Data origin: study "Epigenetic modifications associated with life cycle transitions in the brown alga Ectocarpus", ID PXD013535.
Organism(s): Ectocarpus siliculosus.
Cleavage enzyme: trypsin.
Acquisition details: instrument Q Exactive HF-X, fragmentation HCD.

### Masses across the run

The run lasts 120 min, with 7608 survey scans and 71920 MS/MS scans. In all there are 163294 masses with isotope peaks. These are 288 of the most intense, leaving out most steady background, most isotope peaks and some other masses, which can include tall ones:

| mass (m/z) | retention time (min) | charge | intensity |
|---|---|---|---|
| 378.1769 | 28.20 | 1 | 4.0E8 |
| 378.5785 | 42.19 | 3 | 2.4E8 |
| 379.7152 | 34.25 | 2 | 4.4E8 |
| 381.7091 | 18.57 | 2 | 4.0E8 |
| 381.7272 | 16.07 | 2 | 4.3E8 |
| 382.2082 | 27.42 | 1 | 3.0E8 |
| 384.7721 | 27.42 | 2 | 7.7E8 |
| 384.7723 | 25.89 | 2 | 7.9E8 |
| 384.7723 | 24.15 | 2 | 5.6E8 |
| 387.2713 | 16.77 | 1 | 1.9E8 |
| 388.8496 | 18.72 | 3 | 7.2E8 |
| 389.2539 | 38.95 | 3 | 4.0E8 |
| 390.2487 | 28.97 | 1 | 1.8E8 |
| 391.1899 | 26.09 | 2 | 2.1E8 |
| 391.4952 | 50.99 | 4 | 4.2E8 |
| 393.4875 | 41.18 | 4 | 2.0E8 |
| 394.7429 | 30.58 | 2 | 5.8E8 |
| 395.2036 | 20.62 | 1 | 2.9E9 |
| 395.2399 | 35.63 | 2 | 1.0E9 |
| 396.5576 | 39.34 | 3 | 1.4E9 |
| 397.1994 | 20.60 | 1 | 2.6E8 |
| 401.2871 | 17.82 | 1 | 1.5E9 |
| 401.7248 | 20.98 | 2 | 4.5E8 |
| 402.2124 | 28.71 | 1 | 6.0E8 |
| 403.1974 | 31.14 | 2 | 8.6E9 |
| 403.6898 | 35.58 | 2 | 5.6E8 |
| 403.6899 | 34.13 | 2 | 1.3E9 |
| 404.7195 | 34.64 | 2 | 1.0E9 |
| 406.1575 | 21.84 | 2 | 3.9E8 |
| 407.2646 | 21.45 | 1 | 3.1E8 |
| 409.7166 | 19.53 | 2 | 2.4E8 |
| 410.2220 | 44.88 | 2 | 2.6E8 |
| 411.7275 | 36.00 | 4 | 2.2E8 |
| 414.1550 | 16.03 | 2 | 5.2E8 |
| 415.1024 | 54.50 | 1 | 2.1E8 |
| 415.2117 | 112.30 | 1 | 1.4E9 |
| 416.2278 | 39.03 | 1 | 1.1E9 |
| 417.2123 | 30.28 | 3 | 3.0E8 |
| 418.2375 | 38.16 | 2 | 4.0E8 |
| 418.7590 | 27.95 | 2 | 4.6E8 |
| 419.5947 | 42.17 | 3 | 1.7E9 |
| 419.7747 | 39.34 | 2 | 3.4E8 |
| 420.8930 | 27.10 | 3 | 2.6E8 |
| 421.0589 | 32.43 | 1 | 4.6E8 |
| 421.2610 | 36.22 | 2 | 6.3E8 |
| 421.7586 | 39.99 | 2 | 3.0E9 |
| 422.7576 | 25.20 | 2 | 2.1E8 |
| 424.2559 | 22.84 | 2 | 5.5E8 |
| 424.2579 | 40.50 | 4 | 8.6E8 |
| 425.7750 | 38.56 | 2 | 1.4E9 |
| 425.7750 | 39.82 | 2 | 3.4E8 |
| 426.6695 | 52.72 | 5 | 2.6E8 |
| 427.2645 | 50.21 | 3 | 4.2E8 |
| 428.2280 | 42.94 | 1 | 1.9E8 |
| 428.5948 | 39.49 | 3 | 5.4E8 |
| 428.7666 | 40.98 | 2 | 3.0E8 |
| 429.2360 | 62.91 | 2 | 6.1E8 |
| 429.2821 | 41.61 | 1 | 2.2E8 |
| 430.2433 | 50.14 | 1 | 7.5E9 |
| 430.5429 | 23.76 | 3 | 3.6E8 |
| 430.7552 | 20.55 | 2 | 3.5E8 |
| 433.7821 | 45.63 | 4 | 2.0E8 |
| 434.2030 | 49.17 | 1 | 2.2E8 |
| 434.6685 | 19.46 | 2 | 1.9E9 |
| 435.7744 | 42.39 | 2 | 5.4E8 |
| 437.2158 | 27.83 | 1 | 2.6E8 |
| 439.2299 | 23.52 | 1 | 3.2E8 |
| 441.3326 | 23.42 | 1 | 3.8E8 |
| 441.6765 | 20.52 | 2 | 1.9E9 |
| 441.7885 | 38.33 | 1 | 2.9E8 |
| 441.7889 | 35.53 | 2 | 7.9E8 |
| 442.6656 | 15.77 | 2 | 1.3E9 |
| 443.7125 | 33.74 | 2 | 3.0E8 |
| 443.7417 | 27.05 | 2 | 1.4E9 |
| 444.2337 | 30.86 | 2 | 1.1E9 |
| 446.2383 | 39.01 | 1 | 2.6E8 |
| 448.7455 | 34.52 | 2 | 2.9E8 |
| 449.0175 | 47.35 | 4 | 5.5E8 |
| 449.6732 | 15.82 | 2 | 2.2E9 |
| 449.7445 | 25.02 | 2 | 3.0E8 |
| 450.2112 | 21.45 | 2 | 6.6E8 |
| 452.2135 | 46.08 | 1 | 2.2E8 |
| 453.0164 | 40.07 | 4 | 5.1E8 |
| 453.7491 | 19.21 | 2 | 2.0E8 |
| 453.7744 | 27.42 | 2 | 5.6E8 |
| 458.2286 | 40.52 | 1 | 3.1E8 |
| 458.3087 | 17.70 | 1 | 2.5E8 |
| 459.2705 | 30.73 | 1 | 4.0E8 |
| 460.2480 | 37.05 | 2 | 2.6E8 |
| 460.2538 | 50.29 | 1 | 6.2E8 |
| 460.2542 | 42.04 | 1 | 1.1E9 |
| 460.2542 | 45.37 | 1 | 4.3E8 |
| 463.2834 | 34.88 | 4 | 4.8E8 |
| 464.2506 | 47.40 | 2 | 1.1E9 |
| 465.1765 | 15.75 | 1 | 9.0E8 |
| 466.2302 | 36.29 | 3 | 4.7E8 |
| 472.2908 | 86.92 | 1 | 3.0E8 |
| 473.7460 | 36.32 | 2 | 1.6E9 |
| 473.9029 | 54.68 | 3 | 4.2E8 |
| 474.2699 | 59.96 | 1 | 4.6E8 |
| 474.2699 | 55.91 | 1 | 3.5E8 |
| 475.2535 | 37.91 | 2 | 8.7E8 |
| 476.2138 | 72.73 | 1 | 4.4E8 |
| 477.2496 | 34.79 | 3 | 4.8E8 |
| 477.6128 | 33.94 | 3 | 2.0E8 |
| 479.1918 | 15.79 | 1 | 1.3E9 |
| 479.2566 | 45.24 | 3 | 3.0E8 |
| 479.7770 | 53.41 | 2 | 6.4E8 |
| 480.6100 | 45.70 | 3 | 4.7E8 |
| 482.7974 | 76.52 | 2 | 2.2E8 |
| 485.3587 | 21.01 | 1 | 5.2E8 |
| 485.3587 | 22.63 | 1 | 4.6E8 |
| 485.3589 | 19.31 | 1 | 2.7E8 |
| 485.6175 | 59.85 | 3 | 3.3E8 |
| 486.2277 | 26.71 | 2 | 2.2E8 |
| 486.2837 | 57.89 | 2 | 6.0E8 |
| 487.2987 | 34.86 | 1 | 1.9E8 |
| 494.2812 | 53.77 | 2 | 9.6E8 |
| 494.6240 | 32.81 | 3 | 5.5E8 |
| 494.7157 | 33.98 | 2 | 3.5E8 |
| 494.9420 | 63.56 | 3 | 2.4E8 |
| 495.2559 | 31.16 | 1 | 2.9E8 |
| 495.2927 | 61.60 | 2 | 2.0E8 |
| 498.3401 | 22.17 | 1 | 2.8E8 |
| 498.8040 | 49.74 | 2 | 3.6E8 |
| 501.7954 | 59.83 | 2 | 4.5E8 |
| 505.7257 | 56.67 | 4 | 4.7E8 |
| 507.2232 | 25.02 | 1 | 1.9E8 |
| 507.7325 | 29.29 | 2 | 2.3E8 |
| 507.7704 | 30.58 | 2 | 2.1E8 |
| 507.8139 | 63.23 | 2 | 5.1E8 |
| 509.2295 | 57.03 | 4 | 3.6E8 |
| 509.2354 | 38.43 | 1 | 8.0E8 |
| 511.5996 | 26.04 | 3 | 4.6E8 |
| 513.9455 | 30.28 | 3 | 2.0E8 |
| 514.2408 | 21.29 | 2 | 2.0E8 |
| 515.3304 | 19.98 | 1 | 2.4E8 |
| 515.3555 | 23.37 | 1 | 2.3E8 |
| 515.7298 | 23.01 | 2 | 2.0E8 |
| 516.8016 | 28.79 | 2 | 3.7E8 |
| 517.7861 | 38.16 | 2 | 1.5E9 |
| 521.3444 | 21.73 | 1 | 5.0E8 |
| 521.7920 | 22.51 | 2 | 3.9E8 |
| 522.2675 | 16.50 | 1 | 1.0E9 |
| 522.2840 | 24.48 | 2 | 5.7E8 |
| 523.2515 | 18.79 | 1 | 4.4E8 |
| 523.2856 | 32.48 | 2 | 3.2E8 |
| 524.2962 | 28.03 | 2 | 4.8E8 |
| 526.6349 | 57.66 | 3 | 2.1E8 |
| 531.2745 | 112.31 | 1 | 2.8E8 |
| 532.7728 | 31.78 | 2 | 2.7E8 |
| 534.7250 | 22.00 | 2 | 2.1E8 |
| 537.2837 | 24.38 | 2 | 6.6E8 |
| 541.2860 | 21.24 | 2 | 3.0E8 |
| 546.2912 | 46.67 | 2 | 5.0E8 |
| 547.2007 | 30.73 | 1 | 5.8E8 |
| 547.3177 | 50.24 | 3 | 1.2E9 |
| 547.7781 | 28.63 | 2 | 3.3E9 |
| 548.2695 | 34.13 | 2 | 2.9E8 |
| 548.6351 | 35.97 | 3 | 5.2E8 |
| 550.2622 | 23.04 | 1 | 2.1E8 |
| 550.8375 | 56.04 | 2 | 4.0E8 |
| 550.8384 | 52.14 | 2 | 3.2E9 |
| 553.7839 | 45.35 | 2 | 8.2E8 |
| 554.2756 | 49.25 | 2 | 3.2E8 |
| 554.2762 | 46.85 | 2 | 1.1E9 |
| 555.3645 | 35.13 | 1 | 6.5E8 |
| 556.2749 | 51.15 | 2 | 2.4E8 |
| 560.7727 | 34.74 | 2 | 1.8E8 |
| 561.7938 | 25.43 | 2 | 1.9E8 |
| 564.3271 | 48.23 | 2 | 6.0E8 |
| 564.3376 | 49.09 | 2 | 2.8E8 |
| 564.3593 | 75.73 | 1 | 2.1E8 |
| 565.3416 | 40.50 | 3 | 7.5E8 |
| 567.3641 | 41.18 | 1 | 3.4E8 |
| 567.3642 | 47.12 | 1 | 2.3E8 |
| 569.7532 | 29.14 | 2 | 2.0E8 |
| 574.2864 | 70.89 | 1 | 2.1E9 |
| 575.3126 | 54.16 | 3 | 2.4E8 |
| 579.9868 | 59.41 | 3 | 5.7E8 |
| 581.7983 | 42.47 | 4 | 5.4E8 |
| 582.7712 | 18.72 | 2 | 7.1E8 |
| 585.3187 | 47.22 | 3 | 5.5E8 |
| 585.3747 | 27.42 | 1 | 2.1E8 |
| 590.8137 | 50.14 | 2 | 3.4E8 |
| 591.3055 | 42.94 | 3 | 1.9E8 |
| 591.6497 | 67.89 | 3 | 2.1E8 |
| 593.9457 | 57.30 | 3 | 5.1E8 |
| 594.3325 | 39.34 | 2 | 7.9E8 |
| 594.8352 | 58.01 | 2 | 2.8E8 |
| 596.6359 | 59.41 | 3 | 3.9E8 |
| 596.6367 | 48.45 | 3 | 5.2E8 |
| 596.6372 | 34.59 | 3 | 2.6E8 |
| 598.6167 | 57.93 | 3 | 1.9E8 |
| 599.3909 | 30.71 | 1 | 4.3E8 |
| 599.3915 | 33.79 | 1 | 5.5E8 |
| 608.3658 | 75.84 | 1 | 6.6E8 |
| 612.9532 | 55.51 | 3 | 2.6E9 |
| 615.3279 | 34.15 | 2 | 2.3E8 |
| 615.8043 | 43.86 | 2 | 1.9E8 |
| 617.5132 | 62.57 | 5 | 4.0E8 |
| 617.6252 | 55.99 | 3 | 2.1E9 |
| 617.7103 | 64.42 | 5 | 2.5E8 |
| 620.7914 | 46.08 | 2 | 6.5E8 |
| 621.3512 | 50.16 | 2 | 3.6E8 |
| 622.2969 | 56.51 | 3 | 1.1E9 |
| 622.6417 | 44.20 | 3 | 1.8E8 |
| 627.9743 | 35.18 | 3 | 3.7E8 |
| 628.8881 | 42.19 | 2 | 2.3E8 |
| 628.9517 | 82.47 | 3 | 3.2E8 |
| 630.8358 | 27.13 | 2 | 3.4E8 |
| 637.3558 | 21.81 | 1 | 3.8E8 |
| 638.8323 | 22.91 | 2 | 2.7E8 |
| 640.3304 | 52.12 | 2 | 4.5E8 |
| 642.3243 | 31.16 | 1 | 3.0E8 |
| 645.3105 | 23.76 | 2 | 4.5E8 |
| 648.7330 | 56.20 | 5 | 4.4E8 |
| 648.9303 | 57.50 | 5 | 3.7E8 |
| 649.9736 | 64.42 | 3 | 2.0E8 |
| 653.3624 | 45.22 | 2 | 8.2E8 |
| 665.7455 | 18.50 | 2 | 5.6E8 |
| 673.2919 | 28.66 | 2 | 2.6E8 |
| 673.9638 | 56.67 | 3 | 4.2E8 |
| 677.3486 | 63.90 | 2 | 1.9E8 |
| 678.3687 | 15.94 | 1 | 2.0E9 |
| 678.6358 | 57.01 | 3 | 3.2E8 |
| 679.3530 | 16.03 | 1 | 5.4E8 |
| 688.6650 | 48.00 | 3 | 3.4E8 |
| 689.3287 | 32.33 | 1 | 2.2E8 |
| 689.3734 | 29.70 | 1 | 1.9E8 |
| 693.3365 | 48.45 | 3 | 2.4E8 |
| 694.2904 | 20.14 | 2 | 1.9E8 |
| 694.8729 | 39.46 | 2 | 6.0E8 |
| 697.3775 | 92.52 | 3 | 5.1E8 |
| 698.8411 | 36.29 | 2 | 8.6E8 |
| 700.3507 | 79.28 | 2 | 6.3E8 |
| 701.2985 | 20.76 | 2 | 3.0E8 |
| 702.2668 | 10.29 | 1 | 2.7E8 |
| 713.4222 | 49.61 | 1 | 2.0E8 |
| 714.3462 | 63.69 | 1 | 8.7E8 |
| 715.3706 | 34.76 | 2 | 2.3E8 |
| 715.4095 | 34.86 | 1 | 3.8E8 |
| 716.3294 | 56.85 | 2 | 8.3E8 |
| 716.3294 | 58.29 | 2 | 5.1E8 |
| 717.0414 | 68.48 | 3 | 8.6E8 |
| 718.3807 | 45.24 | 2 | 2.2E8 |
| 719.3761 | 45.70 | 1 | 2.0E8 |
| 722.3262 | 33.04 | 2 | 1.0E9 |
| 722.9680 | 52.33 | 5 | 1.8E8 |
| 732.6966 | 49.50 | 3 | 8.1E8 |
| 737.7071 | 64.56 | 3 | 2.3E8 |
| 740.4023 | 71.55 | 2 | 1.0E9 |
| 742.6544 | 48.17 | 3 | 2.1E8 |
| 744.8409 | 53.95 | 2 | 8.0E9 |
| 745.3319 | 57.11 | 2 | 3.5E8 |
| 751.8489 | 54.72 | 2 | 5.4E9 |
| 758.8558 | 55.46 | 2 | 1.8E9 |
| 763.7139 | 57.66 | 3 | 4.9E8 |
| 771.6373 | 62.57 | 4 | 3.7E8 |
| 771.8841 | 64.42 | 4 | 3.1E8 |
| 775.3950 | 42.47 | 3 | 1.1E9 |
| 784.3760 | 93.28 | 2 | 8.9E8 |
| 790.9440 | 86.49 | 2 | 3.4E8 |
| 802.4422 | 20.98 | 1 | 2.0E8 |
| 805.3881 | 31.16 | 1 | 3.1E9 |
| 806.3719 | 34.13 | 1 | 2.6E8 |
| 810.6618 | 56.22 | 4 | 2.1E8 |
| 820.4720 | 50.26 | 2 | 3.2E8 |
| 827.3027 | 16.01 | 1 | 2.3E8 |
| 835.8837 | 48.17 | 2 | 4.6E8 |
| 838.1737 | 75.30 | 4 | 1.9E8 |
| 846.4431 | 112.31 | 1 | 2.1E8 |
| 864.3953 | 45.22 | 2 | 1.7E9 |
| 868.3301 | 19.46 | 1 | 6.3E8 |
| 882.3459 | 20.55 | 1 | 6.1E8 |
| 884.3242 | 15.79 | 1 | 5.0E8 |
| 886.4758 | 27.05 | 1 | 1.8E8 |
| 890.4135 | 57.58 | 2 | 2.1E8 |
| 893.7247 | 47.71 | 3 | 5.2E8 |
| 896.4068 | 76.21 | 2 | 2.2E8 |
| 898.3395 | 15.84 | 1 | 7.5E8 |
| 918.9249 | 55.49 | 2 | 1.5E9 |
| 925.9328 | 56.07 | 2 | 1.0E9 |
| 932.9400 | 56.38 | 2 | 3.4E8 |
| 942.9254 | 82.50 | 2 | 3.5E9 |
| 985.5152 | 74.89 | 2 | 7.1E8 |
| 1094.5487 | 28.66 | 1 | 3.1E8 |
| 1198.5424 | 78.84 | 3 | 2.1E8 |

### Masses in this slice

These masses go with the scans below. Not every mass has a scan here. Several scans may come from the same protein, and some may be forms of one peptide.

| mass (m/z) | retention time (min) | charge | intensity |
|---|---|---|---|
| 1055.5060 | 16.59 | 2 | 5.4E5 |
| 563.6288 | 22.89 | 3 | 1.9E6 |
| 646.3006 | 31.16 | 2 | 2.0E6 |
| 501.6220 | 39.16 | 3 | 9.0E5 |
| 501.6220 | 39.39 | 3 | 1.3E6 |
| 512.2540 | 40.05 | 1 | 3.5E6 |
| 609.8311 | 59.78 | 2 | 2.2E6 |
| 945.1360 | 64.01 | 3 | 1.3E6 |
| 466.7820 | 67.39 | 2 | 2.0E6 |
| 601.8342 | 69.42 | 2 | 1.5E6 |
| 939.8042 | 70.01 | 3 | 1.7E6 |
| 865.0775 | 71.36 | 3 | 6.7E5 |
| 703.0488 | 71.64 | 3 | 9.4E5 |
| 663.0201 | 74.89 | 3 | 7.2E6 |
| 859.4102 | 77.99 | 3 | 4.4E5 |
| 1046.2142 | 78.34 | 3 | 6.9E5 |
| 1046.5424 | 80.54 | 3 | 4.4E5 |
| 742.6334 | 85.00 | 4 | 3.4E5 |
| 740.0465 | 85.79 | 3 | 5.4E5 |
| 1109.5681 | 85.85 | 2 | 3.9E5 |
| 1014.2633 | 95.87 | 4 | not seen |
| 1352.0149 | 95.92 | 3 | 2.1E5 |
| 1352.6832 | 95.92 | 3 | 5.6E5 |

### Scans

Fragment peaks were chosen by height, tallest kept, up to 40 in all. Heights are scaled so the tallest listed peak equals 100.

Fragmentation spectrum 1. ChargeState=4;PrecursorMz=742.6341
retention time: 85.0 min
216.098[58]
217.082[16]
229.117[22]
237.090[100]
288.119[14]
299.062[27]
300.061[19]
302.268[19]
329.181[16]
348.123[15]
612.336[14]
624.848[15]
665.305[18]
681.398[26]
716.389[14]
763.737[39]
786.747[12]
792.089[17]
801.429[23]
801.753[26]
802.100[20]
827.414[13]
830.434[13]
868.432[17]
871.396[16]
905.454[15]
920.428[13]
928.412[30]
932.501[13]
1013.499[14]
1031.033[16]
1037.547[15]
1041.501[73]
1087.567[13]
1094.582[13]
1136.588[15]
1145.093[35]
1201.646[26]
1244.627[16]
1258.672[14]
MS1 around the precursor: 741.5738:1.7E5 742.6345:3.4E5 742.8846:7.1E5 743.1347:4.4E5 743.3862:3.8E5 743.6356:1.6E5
Fragment ions: y2 at 237.090, b2 at 216.098, b3 at 329.181, b7 at 871.396, b8 at 928.412, b9 at 1041.501, b18++ at 1031.033, b19++ at 1087.567, b20++ at 1145.093, b20+++ at 763.737, b21++ at 1201.646, b21+++ at 801.429, y3-H2O at 348.123, b20-NH3++ at 1136.588, a9 at 1013.499, internal-SE at 217.082, internal-ID at 229.117, internal-SEA at 288.119
Top candidate: SQLEEHFGIPLADRKPELIDILSEAM[+15.9949], probable

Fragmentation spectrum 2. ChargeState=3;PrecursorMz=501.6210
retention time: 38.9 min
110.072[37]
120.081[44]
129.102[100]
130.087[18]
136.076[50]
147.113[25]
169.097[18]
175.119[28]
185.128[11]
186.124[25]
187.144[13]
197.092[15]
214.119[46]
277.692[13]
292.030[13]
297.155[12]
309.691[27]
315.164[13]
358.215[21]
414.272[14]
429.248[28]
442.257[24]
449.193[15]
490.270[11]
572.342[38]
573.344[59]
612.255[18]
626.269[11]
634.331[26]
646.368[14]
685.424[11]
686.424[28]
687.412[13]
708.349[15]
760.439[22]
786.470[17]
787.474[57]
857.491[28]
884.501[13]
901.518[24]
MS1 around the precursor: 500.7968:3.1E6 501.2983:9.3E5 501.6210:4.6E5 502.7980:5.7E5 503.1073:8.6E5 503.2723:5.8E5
Fragment ions: y1 at 147.113, y7 at 760.439, y8 at 857.491, y8++ at 429.248, b5 at 646.368, y1-H2O at 129.102, y1-NH3 at 130.087, y2-H2O at 186.124, Imm-F at 120.081
Top candidate: RKM[+15.9949]TLPPQLAFGK, probable
Looks chimeric with: VNTISAGPLK (2+), giving b2 at 214.119, b3 at 315.164, y4 at 414.272, y6 at 572.342, y7 at 685.424, y8 at 786.470

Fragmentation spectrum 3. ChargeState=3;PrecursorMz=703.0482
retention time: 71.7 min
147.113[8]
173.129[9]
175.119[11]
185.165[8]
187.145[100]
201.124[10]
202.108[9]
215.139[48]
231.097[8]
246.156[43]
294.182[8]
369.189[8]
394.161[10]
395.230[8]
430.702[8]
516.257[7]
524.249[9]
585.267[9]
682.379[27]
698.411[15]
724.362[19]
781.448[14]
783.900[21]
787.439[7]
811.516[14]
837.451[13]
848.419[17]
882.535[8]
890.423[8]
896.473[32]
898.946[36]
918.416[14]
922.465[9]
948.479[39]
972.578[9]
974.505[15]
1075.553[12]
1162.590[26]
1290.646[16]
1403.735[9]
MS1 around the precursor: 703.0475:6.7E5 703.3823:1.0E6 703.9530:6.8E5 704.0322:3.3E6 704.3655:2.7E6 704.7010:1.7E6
Fragment ions: y1 at 147.113, y2 at 294.182, y3 at 395.230, y6 at 682.379, y7 at 781.448, y8 at 896.473, b6 at 698.411, b8 at 882.535
Top candidate: VKVEELIANSQDVSSLTFK, probable
Looks chimeric with: TIVTEYLQSTHLTVYDAR (3+), giving y1 at 175.119, b2 at 215.139, y2 at 246.156, y4 at 524.249, y6 at 724.362, y7 at 837.451, y8 at 974.505, y9 at 1075.553, y10 at 1162.590, y11 at 1290.646, y12 at 1403.735

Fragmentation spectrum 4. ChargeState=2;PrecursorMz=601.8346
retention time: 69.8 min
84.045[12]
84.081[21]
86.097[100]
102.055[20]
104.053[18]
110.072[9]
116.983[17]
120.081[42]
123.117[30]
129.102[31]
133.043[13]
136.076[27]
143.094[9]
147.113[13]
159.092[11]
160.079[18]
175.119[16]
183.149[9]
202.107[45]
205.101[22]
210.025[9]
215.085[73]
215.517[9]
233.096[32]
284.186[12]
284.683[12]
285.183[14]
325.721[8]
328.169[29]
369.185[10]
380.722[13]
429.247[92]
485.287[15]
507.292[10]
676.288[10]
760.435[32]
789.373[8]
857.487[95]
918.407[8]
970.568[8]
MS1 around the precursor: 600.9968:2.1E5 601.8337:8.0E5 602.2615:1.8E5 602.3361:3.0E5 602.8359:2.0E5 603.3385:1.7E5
Compared with scan 2, this peptide measures about 300.19 Da lighter. Shared peaks include scan 2's y1, y7, y8 and y8++.
Fragment ions: y1 at 147.113, y7 at 760.435, y7++ at 380.722, y8 at 857.487, y8++ at 429.247, y9 at 970.568, b2 at 233.096, y1-H2O at 129.102, b2-H2O at 215.085, b3-H2O at 328.169, a2 at 205.101, internal-PPQLA at 507.292, Imm-Q-NH3 at 84.045, Imm-K-NH3 at 84.081, Imm-L/I at 86.097, Imm-M at 104.053, Imm-F at 120.081
Top candidate: MTLPPQLAFGK, probable

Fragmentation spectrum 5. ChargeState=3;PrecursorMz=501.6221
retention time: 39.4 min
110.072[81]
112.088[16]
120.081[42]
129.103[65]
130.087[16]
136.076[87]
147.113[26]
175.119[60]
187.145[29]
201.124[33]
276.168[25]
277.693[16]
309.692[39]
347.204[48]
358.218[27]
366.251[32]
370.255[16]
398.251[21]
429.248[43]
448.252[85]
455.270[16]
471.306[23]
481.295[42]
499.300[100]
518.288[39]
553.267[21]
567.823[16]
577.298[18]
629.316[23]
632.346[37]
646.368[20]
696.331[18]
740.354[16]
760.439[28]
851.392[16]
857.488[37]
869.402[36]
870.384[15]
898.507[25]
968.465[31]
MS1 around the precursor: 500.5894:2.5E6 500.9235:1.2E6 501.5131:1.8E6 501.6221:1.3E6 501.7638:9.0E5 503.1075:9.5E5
Same precursor as scan 2 and at about the same time. Recurring here: that scan's b5, y1, y7, y8 and y8++.
Fragment ions: y1 at 147.113, y7 at 760.439, y8 at 857.488, y8++ at 429.248, b5 at 646.368, y1-H2O at 129.103, y1-NH3 at 130.087, b10-H2O++ at 567.823, Imm-R-NH3 at 112.088, Imm-F at 120.081
Top candidate: RKM[+15.9949]TLPPQLAFGK, probable

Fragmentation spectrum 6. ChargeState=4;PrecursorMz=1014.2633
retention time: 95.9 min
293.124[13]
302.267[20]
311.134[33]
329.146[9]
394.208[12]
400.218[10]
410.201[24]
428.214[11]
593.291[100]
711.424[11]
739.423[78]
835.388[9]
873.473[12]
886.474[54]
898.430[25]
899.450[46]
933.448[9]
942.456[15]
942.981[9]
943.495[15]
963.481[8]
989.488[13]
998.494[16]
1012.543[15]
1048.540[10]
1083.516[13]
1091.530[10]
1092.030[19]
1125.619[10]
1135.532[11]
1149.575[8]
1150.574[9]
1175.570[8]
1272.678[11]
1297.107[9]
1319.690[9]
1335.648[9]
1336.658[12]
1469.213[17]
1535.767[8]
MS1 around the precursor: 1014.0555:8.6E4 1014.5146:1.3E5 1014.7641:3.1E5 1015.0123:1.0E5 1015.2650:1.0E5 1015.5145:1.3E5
Fragment ions: y6 at 593.291, b7 at 739.423, b10 at 1048.540, b13 at 1319.690, b17++ at 898.430, b19++ at 998.494, b20++ at 1091.530, b28++ at 1469.213, b18-NH3++ at 933.448, b19-H2O++ at 989.488, b22-H2O++ at 1175.570, a7 at 711.424, internal-PGSS at 329.146, internal-PGSSV at 428.214, b20++ isotope at 1092.030
Top candidate: AGRPPFIPPDATVDM[+15.9949]DVSLWSVKPAGTDPNVTLPGSSVF, possible

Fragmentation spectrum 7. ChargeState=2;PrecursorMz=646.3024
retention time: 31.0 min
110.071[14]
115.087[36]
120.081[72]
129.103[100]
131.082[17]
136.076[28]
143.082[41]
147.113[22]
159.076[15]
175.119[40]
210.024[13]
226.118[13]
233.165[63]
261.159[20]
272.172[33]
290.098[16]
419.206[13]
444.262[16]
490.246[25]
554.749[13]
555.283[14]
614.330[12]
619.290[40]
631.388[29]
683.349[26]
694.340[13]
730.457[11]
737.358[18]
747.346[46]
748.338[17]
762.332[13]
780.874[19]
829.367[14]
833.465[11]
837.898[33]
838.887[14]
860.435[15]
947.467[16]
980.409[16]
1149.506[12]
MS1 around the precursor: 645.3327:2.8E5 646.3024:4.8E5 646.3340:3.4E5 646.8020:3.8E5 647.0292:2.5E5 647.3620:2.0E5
Fragment ions: y1 at 175.119, y2 at 272.172, y3 at 419.206, y4 at 490.246, y5 at 619.290, y6 at 747.346, y7 at 860.435, y8 at 947.467, b2 at 143.082, y6-CH4SO at 683.349, a2 at 115.087, internal-SDS at 290.098
Top candidate: AASDSLQEAM[+15.9949]PR, confident

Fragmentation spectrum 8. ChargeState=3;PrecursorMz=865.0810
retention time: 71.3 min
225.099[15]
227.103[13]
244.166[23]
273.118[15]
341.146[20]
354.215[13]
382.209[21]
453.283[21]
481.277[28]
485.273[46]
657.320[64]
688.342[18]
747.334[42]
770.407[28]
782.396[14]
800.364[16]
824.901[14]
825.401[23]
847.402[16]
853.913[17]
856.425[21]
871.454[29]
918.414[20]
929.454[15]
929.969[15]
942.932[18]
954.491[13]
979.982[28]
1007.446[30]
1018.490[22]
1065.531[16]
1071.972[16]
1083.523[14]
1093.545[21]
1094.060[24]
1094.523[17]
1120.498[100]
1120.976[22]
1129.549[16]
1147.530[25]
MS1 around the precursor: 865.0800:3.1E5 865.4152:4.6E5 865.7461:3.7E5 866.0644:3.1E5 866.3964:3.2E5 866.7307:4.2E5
Fragment ions: y2 at 244.166, y5 at 485.273, y7 at 657.320, y8 at 770.407, y9 at 871.454, y10 at 1018.490, y11 at 1147.530, b5 at 382.209, b6 at 481.277, y10-CH4SO at 954.491, a5 at 354.215, a6 at 453.283
Top candidate: GGGPLVTLEDGASYQEM[+15.9949]TIGDGPSPK via the M+1 peak, probable

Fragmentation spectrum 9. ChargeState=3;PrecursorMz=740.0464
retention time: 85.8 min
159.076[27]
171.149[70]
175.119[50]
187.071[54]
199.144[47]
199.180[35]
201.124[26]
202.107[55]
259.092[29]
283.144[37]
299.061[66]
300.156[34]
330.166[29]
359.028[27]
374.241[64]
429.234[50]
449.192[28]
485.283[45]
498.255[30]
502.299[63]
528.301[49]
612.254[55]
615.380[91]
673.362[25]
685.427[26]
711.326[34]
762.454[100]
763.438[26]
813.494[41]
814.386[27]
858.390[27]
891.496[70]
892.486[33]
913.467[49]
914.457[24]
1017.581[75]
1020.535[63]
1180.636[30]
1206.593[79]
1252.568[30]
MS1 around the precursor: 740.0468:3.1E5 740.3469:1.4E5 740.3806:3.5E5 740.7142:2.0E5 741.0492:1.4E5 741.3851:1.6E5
Fragment ions: y3 at 374.241, y4 at 502.299, y5 at 615.380, y6 at 762.454, y7 at 891.496, y8 at 1020.535, y10 at 1206.593, b2 at 199.144, b5 at 528.301, b10 at 913.467, a2 at 171.149, internal-GE-CO at 159.076, internal-GE at 187.071, internal-VT at 201.124, internal-EE at 259.092, internal-TDL at 330.166, internal-VTDL at 429.234
Top candidate: VVTDLVDGGGVGEEEFLQNLK, confident

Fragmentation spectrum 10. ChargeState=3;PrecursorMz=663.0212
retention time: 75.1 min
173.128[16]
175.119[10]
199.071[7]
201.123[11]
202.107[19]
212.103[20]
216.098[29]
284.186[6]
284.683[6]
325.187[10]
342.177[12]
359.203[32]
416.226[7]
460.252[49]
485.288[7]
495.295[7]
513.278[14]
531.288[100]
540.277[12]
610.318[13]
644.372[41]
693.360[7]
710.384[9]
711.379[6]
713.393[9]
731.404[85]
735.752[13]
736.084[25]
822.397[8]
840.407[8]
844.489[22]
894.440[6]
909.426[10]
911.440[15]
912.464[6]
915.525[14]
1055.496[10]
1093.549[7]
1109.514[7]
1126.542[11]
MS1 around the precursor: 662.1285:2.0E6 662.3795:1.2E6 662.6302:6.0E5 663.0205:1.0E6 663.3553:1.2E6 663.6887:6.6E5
Fragment ions: nothing assigned
Top candidate: unidentified

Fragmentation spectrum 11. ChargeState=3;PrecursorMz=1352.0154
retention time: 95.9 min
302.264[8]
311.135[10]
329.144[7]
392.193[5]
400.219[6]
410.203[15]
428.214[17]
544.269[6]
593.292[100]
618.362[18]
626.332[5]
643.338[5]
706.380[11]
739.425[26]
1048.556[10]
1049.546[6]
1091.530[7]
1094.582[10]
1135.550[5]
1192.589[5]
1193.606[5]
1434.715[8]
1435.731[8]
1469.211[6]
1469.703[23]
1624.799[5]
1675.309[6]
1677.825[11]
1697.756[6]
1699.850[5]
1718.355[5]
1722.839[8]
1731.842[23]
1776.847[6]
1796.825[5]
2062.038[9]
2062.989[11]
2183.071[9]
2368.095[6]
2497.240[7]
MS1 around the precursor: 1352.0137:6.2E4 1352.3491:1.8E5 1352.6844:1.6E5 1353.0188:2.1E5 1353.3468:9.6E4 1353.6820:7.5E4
Fragment ions: y6 at 593.292, y7 at 706.380, b6 at 626.332, b7 at 739.425, b10 at 1048.556, b14 at 1434.715, b20++ at 1091.530, b28++ at 1469.211, b33-NH3++ at 1722.839, internal-PGSS at 329.144, internal-PGSSV at 428.214, b14 isotope at 1435.731
Top candidate: AGRPPFIPPDATVDM[+15.9949]DVSLWSVKPAGTDPNVTLPGSSVF, possible

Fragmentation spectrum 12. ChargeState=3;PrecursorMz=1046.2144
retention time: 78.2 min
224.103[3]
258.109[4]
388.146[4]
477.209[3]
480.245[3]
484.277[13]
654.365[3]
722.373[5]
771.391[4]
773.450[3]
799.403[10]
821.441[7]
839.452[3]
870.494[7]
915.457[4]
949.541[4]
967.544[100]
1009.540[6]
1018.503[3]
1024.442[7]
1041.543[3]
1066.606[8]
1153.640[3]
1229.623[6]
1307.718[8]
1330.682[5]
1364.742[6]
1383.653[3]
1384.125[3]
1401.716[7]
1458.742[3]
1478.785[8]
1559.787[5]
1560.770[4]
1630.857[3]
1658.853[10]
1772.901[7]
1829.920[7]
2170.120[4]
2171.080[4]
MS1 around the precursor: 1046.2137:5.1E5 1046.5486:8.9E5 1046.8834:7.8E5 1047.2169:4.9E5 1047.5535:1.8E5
Fragment ions: y7 at 773.450, y8 at 870.494, y9 at 967.544, y9++ at 484.277, y10 at 1066.606, y11 at 1153.640, y13 at 1307.718, y13++ at 654.365, y14 at 1364.742, y15 at 1478.785, b4 at 388.146, b8 at 799.403, b10 at 1009.540, b12 at 1229.623, b13 at 1330.682, b14 at 1401.716, b15 at 1458.742, b16 at 1559.787, b17 at 1658.853, b18 at 1772.901, b19 at 1829.920, b19++ at 915.457, b23 at 2170.120, y9-H2O at 949.541, b16-H2O++ at 771.391, a17 at 1630.857, internal-PPGLD at 480.245
Top candidate: DSQGLAARPLGYTAGTVNGPGSVPPGLDEIVK, confident

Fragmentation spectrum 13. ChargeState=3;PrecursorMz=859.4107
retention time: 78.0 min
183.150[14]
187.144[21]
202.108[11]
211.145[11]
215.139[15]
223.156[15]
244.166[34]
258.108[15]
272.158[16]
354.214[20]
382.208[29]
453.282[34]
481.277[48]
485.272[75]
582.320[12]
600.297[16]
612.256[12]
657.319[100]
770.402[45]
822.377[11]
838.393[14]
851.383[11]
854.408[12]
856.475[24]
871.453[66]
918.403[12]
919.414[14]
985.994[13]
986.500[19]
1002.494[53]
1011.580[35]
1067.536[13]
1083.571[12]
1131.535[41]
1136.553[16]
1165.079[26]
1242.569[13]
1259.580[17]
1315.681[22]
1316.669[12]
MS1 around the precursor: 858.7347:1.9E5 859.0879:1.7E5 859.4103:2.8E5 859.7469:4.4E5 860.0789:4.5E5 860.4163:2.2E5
Fragment ions: y2 at 244.166, y5 at 485.272, y6 at 600.297, y7 at 657.319, y8 at 770.402, y9 at 871.453, y10 at 1002.494, y11 at 1131.535, b5 at 382.208, b6 at 481.277, b7 at 582.320, b12 at 1067.536, y12-NH3 at 1242.569, b13-H2O at 1136.553, a5 at 354.214, a6 at 453.282, internal-PL-CO at 183.150, internal-TL-CO at 187.144, internal-PL at 211.145, internal-TL at 215.139, internal-QE at 258.108, internal-TIG at 272.158
Top candidate: GGGPLVTLEDGASYQEMTIGDGPSPK, confident

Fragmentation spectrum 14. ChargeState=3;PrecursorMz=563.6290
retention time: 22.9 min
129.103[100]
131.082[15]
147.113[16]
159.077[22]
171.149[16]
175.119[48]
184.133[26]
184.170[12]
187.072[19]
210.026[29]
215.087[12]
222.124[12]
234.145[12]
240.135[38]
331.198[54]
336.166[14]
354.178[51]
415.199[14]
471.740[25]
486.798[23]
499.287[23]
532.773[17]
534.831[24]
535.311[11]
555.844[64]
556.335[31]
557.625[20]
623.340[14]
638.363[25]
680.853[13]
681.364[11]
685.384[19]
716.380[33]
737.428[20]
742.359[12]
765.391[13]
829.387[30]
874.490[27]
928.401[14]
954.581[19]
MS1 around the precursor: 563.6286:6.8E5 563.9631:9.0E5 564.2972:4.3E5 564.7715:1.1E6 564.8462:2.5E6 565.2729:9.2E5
Fragment ions: nothing assigned
Top candidate: not identified

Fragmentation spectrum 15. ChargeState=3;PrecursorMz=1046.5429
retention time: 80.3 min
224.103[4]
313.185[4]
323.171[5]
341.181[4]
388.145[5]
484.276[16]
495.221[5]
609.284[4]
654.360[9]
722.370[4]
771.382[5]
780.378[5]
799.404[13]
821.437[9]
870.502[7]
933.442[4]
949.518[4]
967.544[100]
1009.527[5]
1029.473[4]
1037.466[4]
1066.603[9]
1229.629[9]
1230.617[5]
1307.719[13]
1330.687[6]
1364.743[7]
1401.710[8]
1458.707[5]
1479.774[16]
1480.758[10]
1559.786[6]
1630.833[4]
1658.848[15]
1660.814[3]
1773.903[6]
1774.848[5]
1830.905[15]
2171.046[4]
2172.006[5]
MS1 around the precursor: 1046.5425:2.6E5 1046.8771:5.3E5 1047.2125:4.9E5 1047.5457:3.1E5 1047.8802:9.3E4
Relative to scan 12, the neutral mass is about 0.99 Da heavier. The peaks in common include that scan's b17, y8, y9, y9++, y10, y13, y13++ and y14. Moved by the same mass: scan 12's b18 to 1773.903, b19 to 1830.905, y15 to 1479.774.
Fragment ions: y8 at 870.502, y9 at 967.544, y9++ at 484.276, y10 at 1066.603, y13 at 1307.719, y13++ at 654.360, y14 at 1364.743, y15 at 1479.774, b4 at 388.145, b8 at 799.404, b10 at 1009.527, b12 at 1229.629, b13 at 1330.687, b14 at 1401.710, b15 at 1458.707, b16 at 1559.786, b17 at 1658.848, b18 at 1773.903, b19 at 1830.905, b23 at 2171.046, y9-H2O at 949.518, b16-H2O++ at 771.382, internal-GLAA at 313.185, internal-PGSV at 341.181, internal-PPGLDE at 609.284
Top candidate: DSQGLAARPLGYTAGTVN[+0.9840]GPGSVPPGLDEIVK, probable

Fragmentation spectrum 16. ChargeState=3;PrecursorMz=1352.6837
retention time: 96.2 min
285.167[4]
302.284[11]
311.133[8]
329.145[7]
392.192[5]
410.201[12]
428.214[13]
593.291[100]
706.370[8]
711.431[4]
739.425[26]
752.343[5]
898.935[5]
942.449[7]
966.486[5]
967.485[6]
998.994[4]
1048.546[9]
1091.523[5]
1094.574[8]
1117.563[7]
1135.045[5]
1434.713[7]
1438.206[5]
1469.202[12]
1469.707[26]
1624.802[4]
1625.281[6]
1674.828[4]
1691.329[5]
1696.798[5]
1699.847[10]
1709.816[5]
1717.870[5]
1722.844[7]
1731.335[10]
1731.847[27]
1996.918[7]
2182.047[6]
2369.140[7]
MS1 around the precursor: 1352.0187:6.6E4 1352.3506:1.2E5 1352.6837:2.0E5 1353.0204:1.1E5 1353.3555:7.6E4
Fragment ions: y6 at 593.291, y7 at 706.370, y11 at 1117.563, b3 at 285.167, b7 at 739.425, b10 at 1048.546, b14 at 1434.713, b16 at 1696.798, b20 at 2182.047, b20++ at 1091.523, b21++ at 1135.045, b28++ at 1469.202, b32++ at 1674.828, b33++ at 1731.335, b33-NH3++ at 1722.844, a7 at 711.431, internal-PGSS at 329.145, internal-PGSSV at 428.214, b28++ isotope at 1469.707, b33++ isotope at 1731.847
Top candidate: AGRPPFIPPDATVDM[+15.9949]DVSLWSVKPAGTDPNVTLPGSSVF via the M+2 peak, probable

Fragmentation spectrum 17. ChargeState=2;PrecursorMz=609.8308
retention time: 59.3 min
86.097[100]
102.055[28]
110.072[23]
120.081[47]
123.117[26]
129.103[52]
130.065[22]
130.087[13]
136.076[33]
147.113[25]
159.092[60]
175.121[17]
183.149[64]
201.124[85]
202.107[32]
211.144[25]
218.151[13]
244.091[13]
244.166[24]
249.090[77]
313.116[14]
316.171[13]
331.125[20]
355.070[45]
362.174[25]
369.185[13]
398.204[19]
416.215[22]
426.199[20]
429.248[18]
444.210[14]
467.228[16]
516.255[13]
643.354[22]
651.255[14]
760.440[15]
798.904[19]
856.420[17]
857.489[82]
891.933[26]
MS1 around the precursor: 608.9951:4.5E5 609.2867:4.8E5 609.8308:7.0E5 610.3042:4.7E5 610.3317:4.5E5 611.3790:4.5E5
Compared with scan 4, this peptide measures about 15.99 Da heavier. The peaks in common include scan 4's y1, y7, y8 and y8++. Shifted by that mass: scan 4's b2 to 249.090.
Fragment ions: y1 at 147.113, y7 at 760.440, y8 at 857.489, y8++ at 429.248, b2 at 249.090, b3 at 362.174, y1-H2O at 129.103, y1-NH3 at 130.087, Imm-L/I at 86.097, Imm-F at 120.081
Top candidate: M[+15.9949]TLPPQLAFGK, probable

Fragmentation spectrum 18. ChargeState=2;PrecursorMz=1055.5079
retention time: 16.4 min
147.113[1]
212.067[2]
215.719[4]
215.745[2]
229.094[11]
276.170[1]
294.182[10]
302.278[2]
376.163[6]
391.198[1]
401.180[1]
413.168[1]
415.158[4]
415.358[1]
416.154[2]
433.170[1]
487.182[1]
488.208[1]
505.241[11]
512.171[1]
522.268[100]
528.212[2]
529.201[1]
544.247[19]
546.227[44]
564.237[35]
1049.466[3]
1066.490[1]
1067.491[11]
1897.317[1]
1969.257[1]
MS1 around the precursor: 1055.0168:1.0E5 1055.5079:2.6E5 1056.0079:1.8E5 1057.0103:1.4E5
Fragment ions: nothing assigned
Top candidate: no confident match

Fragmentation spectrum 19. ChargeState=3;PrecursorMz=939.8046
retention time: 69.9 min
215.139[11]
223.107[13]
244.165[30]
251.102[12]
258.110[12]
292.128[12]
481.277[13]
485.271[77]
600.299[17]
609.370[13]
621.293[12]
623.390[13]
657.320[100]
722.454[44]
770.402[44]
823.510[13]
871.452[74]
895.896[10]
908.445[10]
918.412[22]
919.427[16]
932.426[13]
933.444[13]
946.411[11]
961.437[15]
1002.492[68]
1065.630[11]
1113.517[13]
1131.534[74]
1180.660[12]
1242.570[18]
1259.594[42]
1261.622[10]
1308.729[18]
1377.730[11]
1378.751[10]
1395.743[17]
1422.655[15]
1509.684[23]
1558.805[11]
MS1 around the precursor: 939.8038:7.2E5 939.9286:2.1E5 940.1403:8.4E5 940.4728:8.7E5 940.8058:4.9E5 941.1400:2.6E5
Compared with scan 13, the neutral mass is about 241.18 Da heavier. Recurring here: that scan's y2, y5, y6, y7, y8, y9, y10 and y11. Shifted by that mass: that scan's b5 to 623.390 (b7 here), b6 to 722.454 (b8 here), b7 to 823.510 (b9 here).
Fragment ions: y2 at 244.165, y5 at 485.271, y6 at 600.299, y7 at 657.320, y8 at 770.402, y9 at 871.452, y10 at 1002.492, y11 at 1131.534, y12 at 1259.594, y13 at 1422.655, y14 at 1509.684, b7 at 623.390, b8 at 722.454, b9 at 823.510, b11 at 1065.630, b12 at 1180.660, b15 at 1395.743, b16 at 1558.805, y11-H2O at 1113.517, y12-NH3 at 1242.570, y12-H2O++ at 621.293, b15-H2O at 1377.730, internal-TL at 215.139, internal-SY-CO at 223.107, internal-SY at 251.102, internal-QE at 258.110, internal-YQ at 292.128
Top candidate: IKGGGPLVTLEDGASYQEMTIGDGPSPK, confident

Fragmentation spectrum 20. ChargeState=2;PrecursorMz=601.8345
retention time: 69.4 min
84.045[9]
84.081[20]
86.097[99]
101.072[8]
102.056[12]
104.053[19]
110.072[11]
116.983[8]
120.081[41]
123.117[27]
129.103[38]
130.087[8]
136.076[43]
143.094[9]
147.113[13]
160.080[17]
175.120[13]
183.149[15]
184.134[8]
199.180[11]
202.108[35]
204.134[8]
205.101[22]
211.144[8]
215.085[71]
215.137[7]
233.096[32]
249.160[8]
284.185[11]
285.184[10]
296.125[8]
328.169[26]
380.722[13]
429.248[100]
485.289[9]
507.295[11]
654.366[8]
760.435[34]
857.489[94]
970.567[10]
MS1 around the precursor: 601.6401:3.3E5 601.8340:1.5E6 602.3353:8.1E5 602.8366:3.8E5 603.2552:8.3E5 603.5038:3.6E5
Same precursor as scan 4 and at about the same time. Shared peaks include scan 4's b2, y1, y7, y7++, y8, y8++ and y9.
Fragment ions: y1 at 147.113, y2 at 204.134, y7 at 760.435, y7++ at 380.722, y8 at 857.489, y8++ at 429.248, y9 at 970.567, b2 at 233.096, y1-H2O at 129.103, y1-NH3 at 130.087, b2-H2O at 215.085, b3-H2O at 328.169, a2 at 205.101, internal-LP-CO at 183.149, internal-LP at 211.144, internal-TL at 215.137, internal-PPQLA at 507.295, internal-PPQLAF at 654.366, Imm-Q-NH3 at 84.045, Imm-K-NH3 at 84.081, Imm-L/I at 86.097, Imm-Q at 101.072, Imm-M at 104.053, Imm-F at 120.081
Top candidate: MTLPPQLAFGK, confident

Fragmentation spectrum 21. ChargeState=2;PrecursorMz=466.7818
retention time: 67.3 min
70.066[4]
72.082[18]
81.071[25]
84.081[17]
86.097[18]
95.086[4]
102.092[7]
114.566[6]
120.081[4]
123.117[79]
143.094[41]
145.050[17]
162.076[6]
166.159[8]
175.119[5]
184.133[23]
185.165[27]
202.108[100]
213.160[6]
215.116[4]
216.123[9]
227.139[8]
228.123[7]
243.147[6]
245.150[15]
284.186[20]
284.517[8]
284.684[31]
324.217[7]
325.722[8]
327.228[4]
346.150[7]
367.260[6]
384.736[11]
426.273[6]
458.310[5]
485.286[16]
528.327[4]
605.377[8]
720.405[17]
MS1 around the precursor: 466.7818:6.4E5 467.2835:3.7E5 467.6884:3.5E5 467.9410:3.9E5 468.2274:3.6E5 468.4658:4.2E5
Fragment ions: y1 at 175.119, y4 at 458.310, y5 at 605.377, y6 at 720.405, b2 at 213.160, a2 at 185.165, Imm-V at 72.082, Imm-L/I at 86.097, Imm-F at 120.081
Top candidate: VLDFVLAR, confident

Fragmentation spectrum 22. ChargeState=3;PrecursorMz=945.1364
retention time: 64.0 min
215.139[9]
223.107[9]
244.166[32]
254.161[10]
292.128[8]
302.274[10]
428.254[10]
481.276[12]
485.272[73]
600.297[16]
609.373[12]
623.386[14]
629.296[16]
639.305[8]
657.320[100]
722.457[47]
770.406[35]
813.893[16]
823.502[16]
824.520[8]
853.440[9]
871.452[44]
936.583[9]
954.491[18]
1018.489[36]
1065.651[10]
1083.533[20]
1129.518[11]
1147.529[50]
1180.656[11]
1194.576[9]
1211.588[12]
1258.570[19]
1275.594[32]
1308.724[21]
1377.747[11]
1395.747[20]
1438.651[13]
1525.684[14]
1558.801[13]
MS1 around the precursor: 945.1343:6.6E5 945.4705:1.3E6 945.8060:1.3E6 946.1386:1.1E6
Against scan 19, this peptide measures about 16.00 Da heavier. Recurring here: that scan's b15, b16, y2, y5, y6, y7, y8 and y9. Shifted by that mass: that scan's y10 to 1018.489, y11 to 1147.529, y12 to 1275.594, y13 to 1438.651, y14 to 1525.684.
Fragment ions: y2 at 244.166, y4 at 428.254, y5 at 485.272, y6 at 600.297, y7 at 657.320, y8 at 770.406, y9 at 871.452, y10 at 1018.489, y11 at 1147.529, y12 at 1275.594, y13 at 1438.651, y14 at 1525.684, b7 at 623.386, b8 at 722.457, b9 at 823.502, b10 at 936.583, b12 at 1180.656, b14 at 1308.724, b15 at 1395.747, b16 at 1558.801, y7-H2O at 639.305, y9-H2O at 853.440, y10-CH4SO at 954.491, y11-CH4SO at 1083.533, y11-H2O at 1129.518, y12-CH4SO at 1211.588, y12-NH3 at 1258.570, y12-H2O++ at 629.296, b15-H2O at 1377.747, b24-H2O++ at 1194.576, internal-TL at 215.139, internal-YQ at 292.128
Top candidate: IKGGGPLVTLEDGASYQEM[+15.9949]TIGDGPSPK, confident

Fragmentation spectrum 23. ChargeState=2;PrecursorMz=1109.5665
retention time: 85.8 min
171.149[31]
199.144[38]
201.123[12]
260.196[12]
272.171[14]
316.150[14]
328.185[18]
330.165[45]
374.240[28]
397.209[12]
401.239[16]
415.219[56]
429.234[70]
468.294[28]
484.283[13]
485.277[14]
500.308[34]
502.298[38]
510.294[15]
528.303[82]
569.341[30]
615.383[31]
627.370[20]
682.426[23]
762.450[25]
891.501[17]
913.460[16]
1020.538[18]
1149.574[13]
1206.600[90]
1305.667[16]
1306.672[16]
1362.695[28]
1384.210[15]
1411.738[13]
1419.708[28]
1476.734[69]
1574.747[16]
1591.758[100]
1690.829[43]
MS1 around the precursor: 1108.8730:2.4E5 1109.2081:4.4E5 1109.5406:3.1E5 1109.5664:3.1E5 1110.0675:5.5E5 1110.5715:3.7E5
The same neutral mass as scan 9, at another charge and at about the same time. The peaks in common include scan 9's b10, y3, y4, y5, y6, y7, y8 and y10.
Fragment ions: y2 at 260.196, y3 at 374.240, y4 at 502.298, y5 at 615.383, y6 at 762.450, y7 at 891.501, y8 at 1020.538, y9 at 1149.574, y10 at 1206.600, y11 at 1305.667, y12 at 1362.695, y13 at 1419.708, y14 at 1476.734, y15 at 1591.758, y16 at 1690.829, b2 at 199.144, b4 at 415.219, b5 at 528.303, b6 at 627.370, b10 at 913.460, y4-NH3 at 485.277, b4-H2O at 397.209, b5-H2O at 510.294, a2 at 171.149, a5 at 500.308, internal-VT at 201.123, internal-VTD at 316.150, internal-DLV at 328.185, internal-TDL at 330.165, internal-VTDL at 429.234, y11 isotope at 1306.672
Top candidate: VVTDLVDGGGVGEEEFLQNLK, confident

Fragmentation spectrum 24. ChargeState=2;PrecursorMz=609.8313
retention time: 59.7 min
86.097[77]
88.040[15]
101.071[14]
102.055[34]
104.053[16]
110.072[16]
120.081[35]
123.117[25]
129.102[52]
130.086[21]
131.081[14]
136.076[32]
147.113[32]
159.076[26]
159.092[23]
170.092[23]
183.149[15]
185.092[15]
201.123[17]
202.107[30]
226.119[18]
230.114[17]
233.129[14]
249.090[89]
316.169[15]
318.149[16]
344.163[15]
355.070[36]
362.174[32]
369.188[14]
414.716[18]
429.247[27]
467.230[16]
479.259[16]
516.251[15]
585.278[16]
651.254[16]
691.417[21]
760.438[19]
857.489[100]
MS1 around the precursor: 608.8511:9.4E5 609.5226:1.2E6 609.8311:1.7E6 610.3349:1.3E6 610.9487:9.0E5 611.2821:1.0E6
Same precursor as scan 17 and at about the same time. Recurring here: that scan's b2, b3, y1, y7, y8 and y8++.
Fragment ions: y1 at 147.113, y7 at 760.438, y8 at 857.489, y8++ at 429.247, b2 at 249.090, b3 at 362.174, y1-H2O at 129.102, y1-NH3 at 130.086, b2-CH4SO at 185.092, b3-H2O at 344.163, internal-PQ at 226.119, Imm-L/I at 86.097, Imm-Q at 101.071, Imm-M at 104.053, Imm-F at 120.081
Top candidate: M[+15.9949]TLPPQLAFGK, probable

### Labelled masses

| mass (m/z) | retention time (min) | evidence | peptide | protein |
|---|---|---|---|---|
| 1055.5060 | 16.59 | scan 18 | not assigned | - |
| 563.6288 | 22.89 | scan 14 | not assigned | - |
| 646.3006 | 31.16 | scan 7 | AASDSLQEAM[+15.9949]PR | Nucleoside phosphorylase domain-containing protein (D8LCX1) |
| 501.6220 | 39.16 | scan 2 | RKM[+15.9949]TLPPQLAFGK | FKB9 |
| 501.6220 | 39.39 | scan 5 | RKM[+15.9949]TLPPQLAFGK | FKB9 |
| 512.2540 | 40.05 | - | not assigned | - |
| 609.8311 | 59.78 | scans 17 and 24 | M[+15.9949]TLPPQLAFGK | FKB9 |
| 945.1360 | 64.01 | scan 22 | IKGGGPLVTLEDGASYQEM[+15.9949]TIGDGPSPK | FKB9 |
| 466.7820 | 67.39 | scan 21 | VLDFVLAR | Nucleoside phosphorylase domain-containing protein (D8LCX1) |
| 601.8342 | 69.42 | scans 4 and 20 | MTLPPQLAFGK | FKB9 |
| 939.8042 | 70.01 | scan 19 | IKGGGPLVTLEDGASYQEMTIGDGPSPK | FKB9 |
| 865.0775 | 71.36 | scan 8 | GGGPLVTLEDGASYQEM[+15.9949]TIGDGPSPK via the M+1 peak | FKB9 |
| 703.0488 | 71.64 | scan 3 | VKVEELIANSQDVSSLTFK | DEK-C domain-containing protein (D7G5Y5) |
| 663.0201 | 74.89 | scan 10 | not assigned | - |
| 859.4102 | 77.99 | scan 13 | GGGPLVTLEDGASYQEMTIGDGPSPK | FKB9 |
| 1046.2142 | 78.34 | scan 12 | DSQGLAARPLGYTAGTVNGPGSVPPGLDEIVK | FKB9 |
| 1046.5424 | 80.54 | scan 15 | DSQGLAARPLGYTAGTVN[+0.9840]GPGSVPPGLDEIVK | FKB9 |
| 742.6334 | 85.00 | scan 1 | SQLEEHFGIPLADRKPELIDILSEAM[+15.9949] | DEK-C domain-containing protein (D7G5Y5) |
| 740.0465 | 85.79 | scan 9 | VVTDLVDGGGVGEEEFLQNLK | Nucleoside phosphorylase domain-containing protein (D8LCX1) |
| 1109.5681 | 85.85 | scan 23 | VVTDLVDGGGVGEEEFLQNLK | Nucleoside phosphorylase domain-containing protein (D8LCX1) |
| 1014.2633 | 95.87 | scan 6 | AGRPPFIPPDATVDM[+15.9949]DVSLWSVKPAGTDPNVTLPGSSVF (uncertain) | FKB9, if the peptide is right |
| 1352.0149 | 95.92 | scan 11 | AGRPPFIPPDATVDM[+15.9949]DVSLWSVKPAGTDPNVTLPGSSVF (uncertain) | FKB9, if the peptide is right |
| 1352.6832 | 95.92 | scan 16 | AGRPPFIPPDATVDM[+15.9949]DVSLWSVKPAGTDPNVTLPGSSVF via the M+2 peak | FKB9 |

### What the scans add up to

- Scans 1 and 3: 2 peptides of DEK-C domain-containing protein (Esi_0688_0006, D7G5Y5). These scans cover residues 80-98 and 102-127 of its 127 residues.
- Scans 2, 4, 5, 8, 12, 13, 15, 16, 17, 19, 20, 22 and 24: 6 peptides of peptidylprolyl isomerase (FKB9, D8LJL8). These scans cover residues 71-98, 121-152 and 160-211 of its 211 residues. Scans 6 and 11 may belong here too.
- Scans 7, 9, 21 and 23: 3 peptides of Nucleoside phosphorylase domain-containing protein (Esi_0111_0087, D8LCX1). These scans cover residues 202-242 of its 247 residues.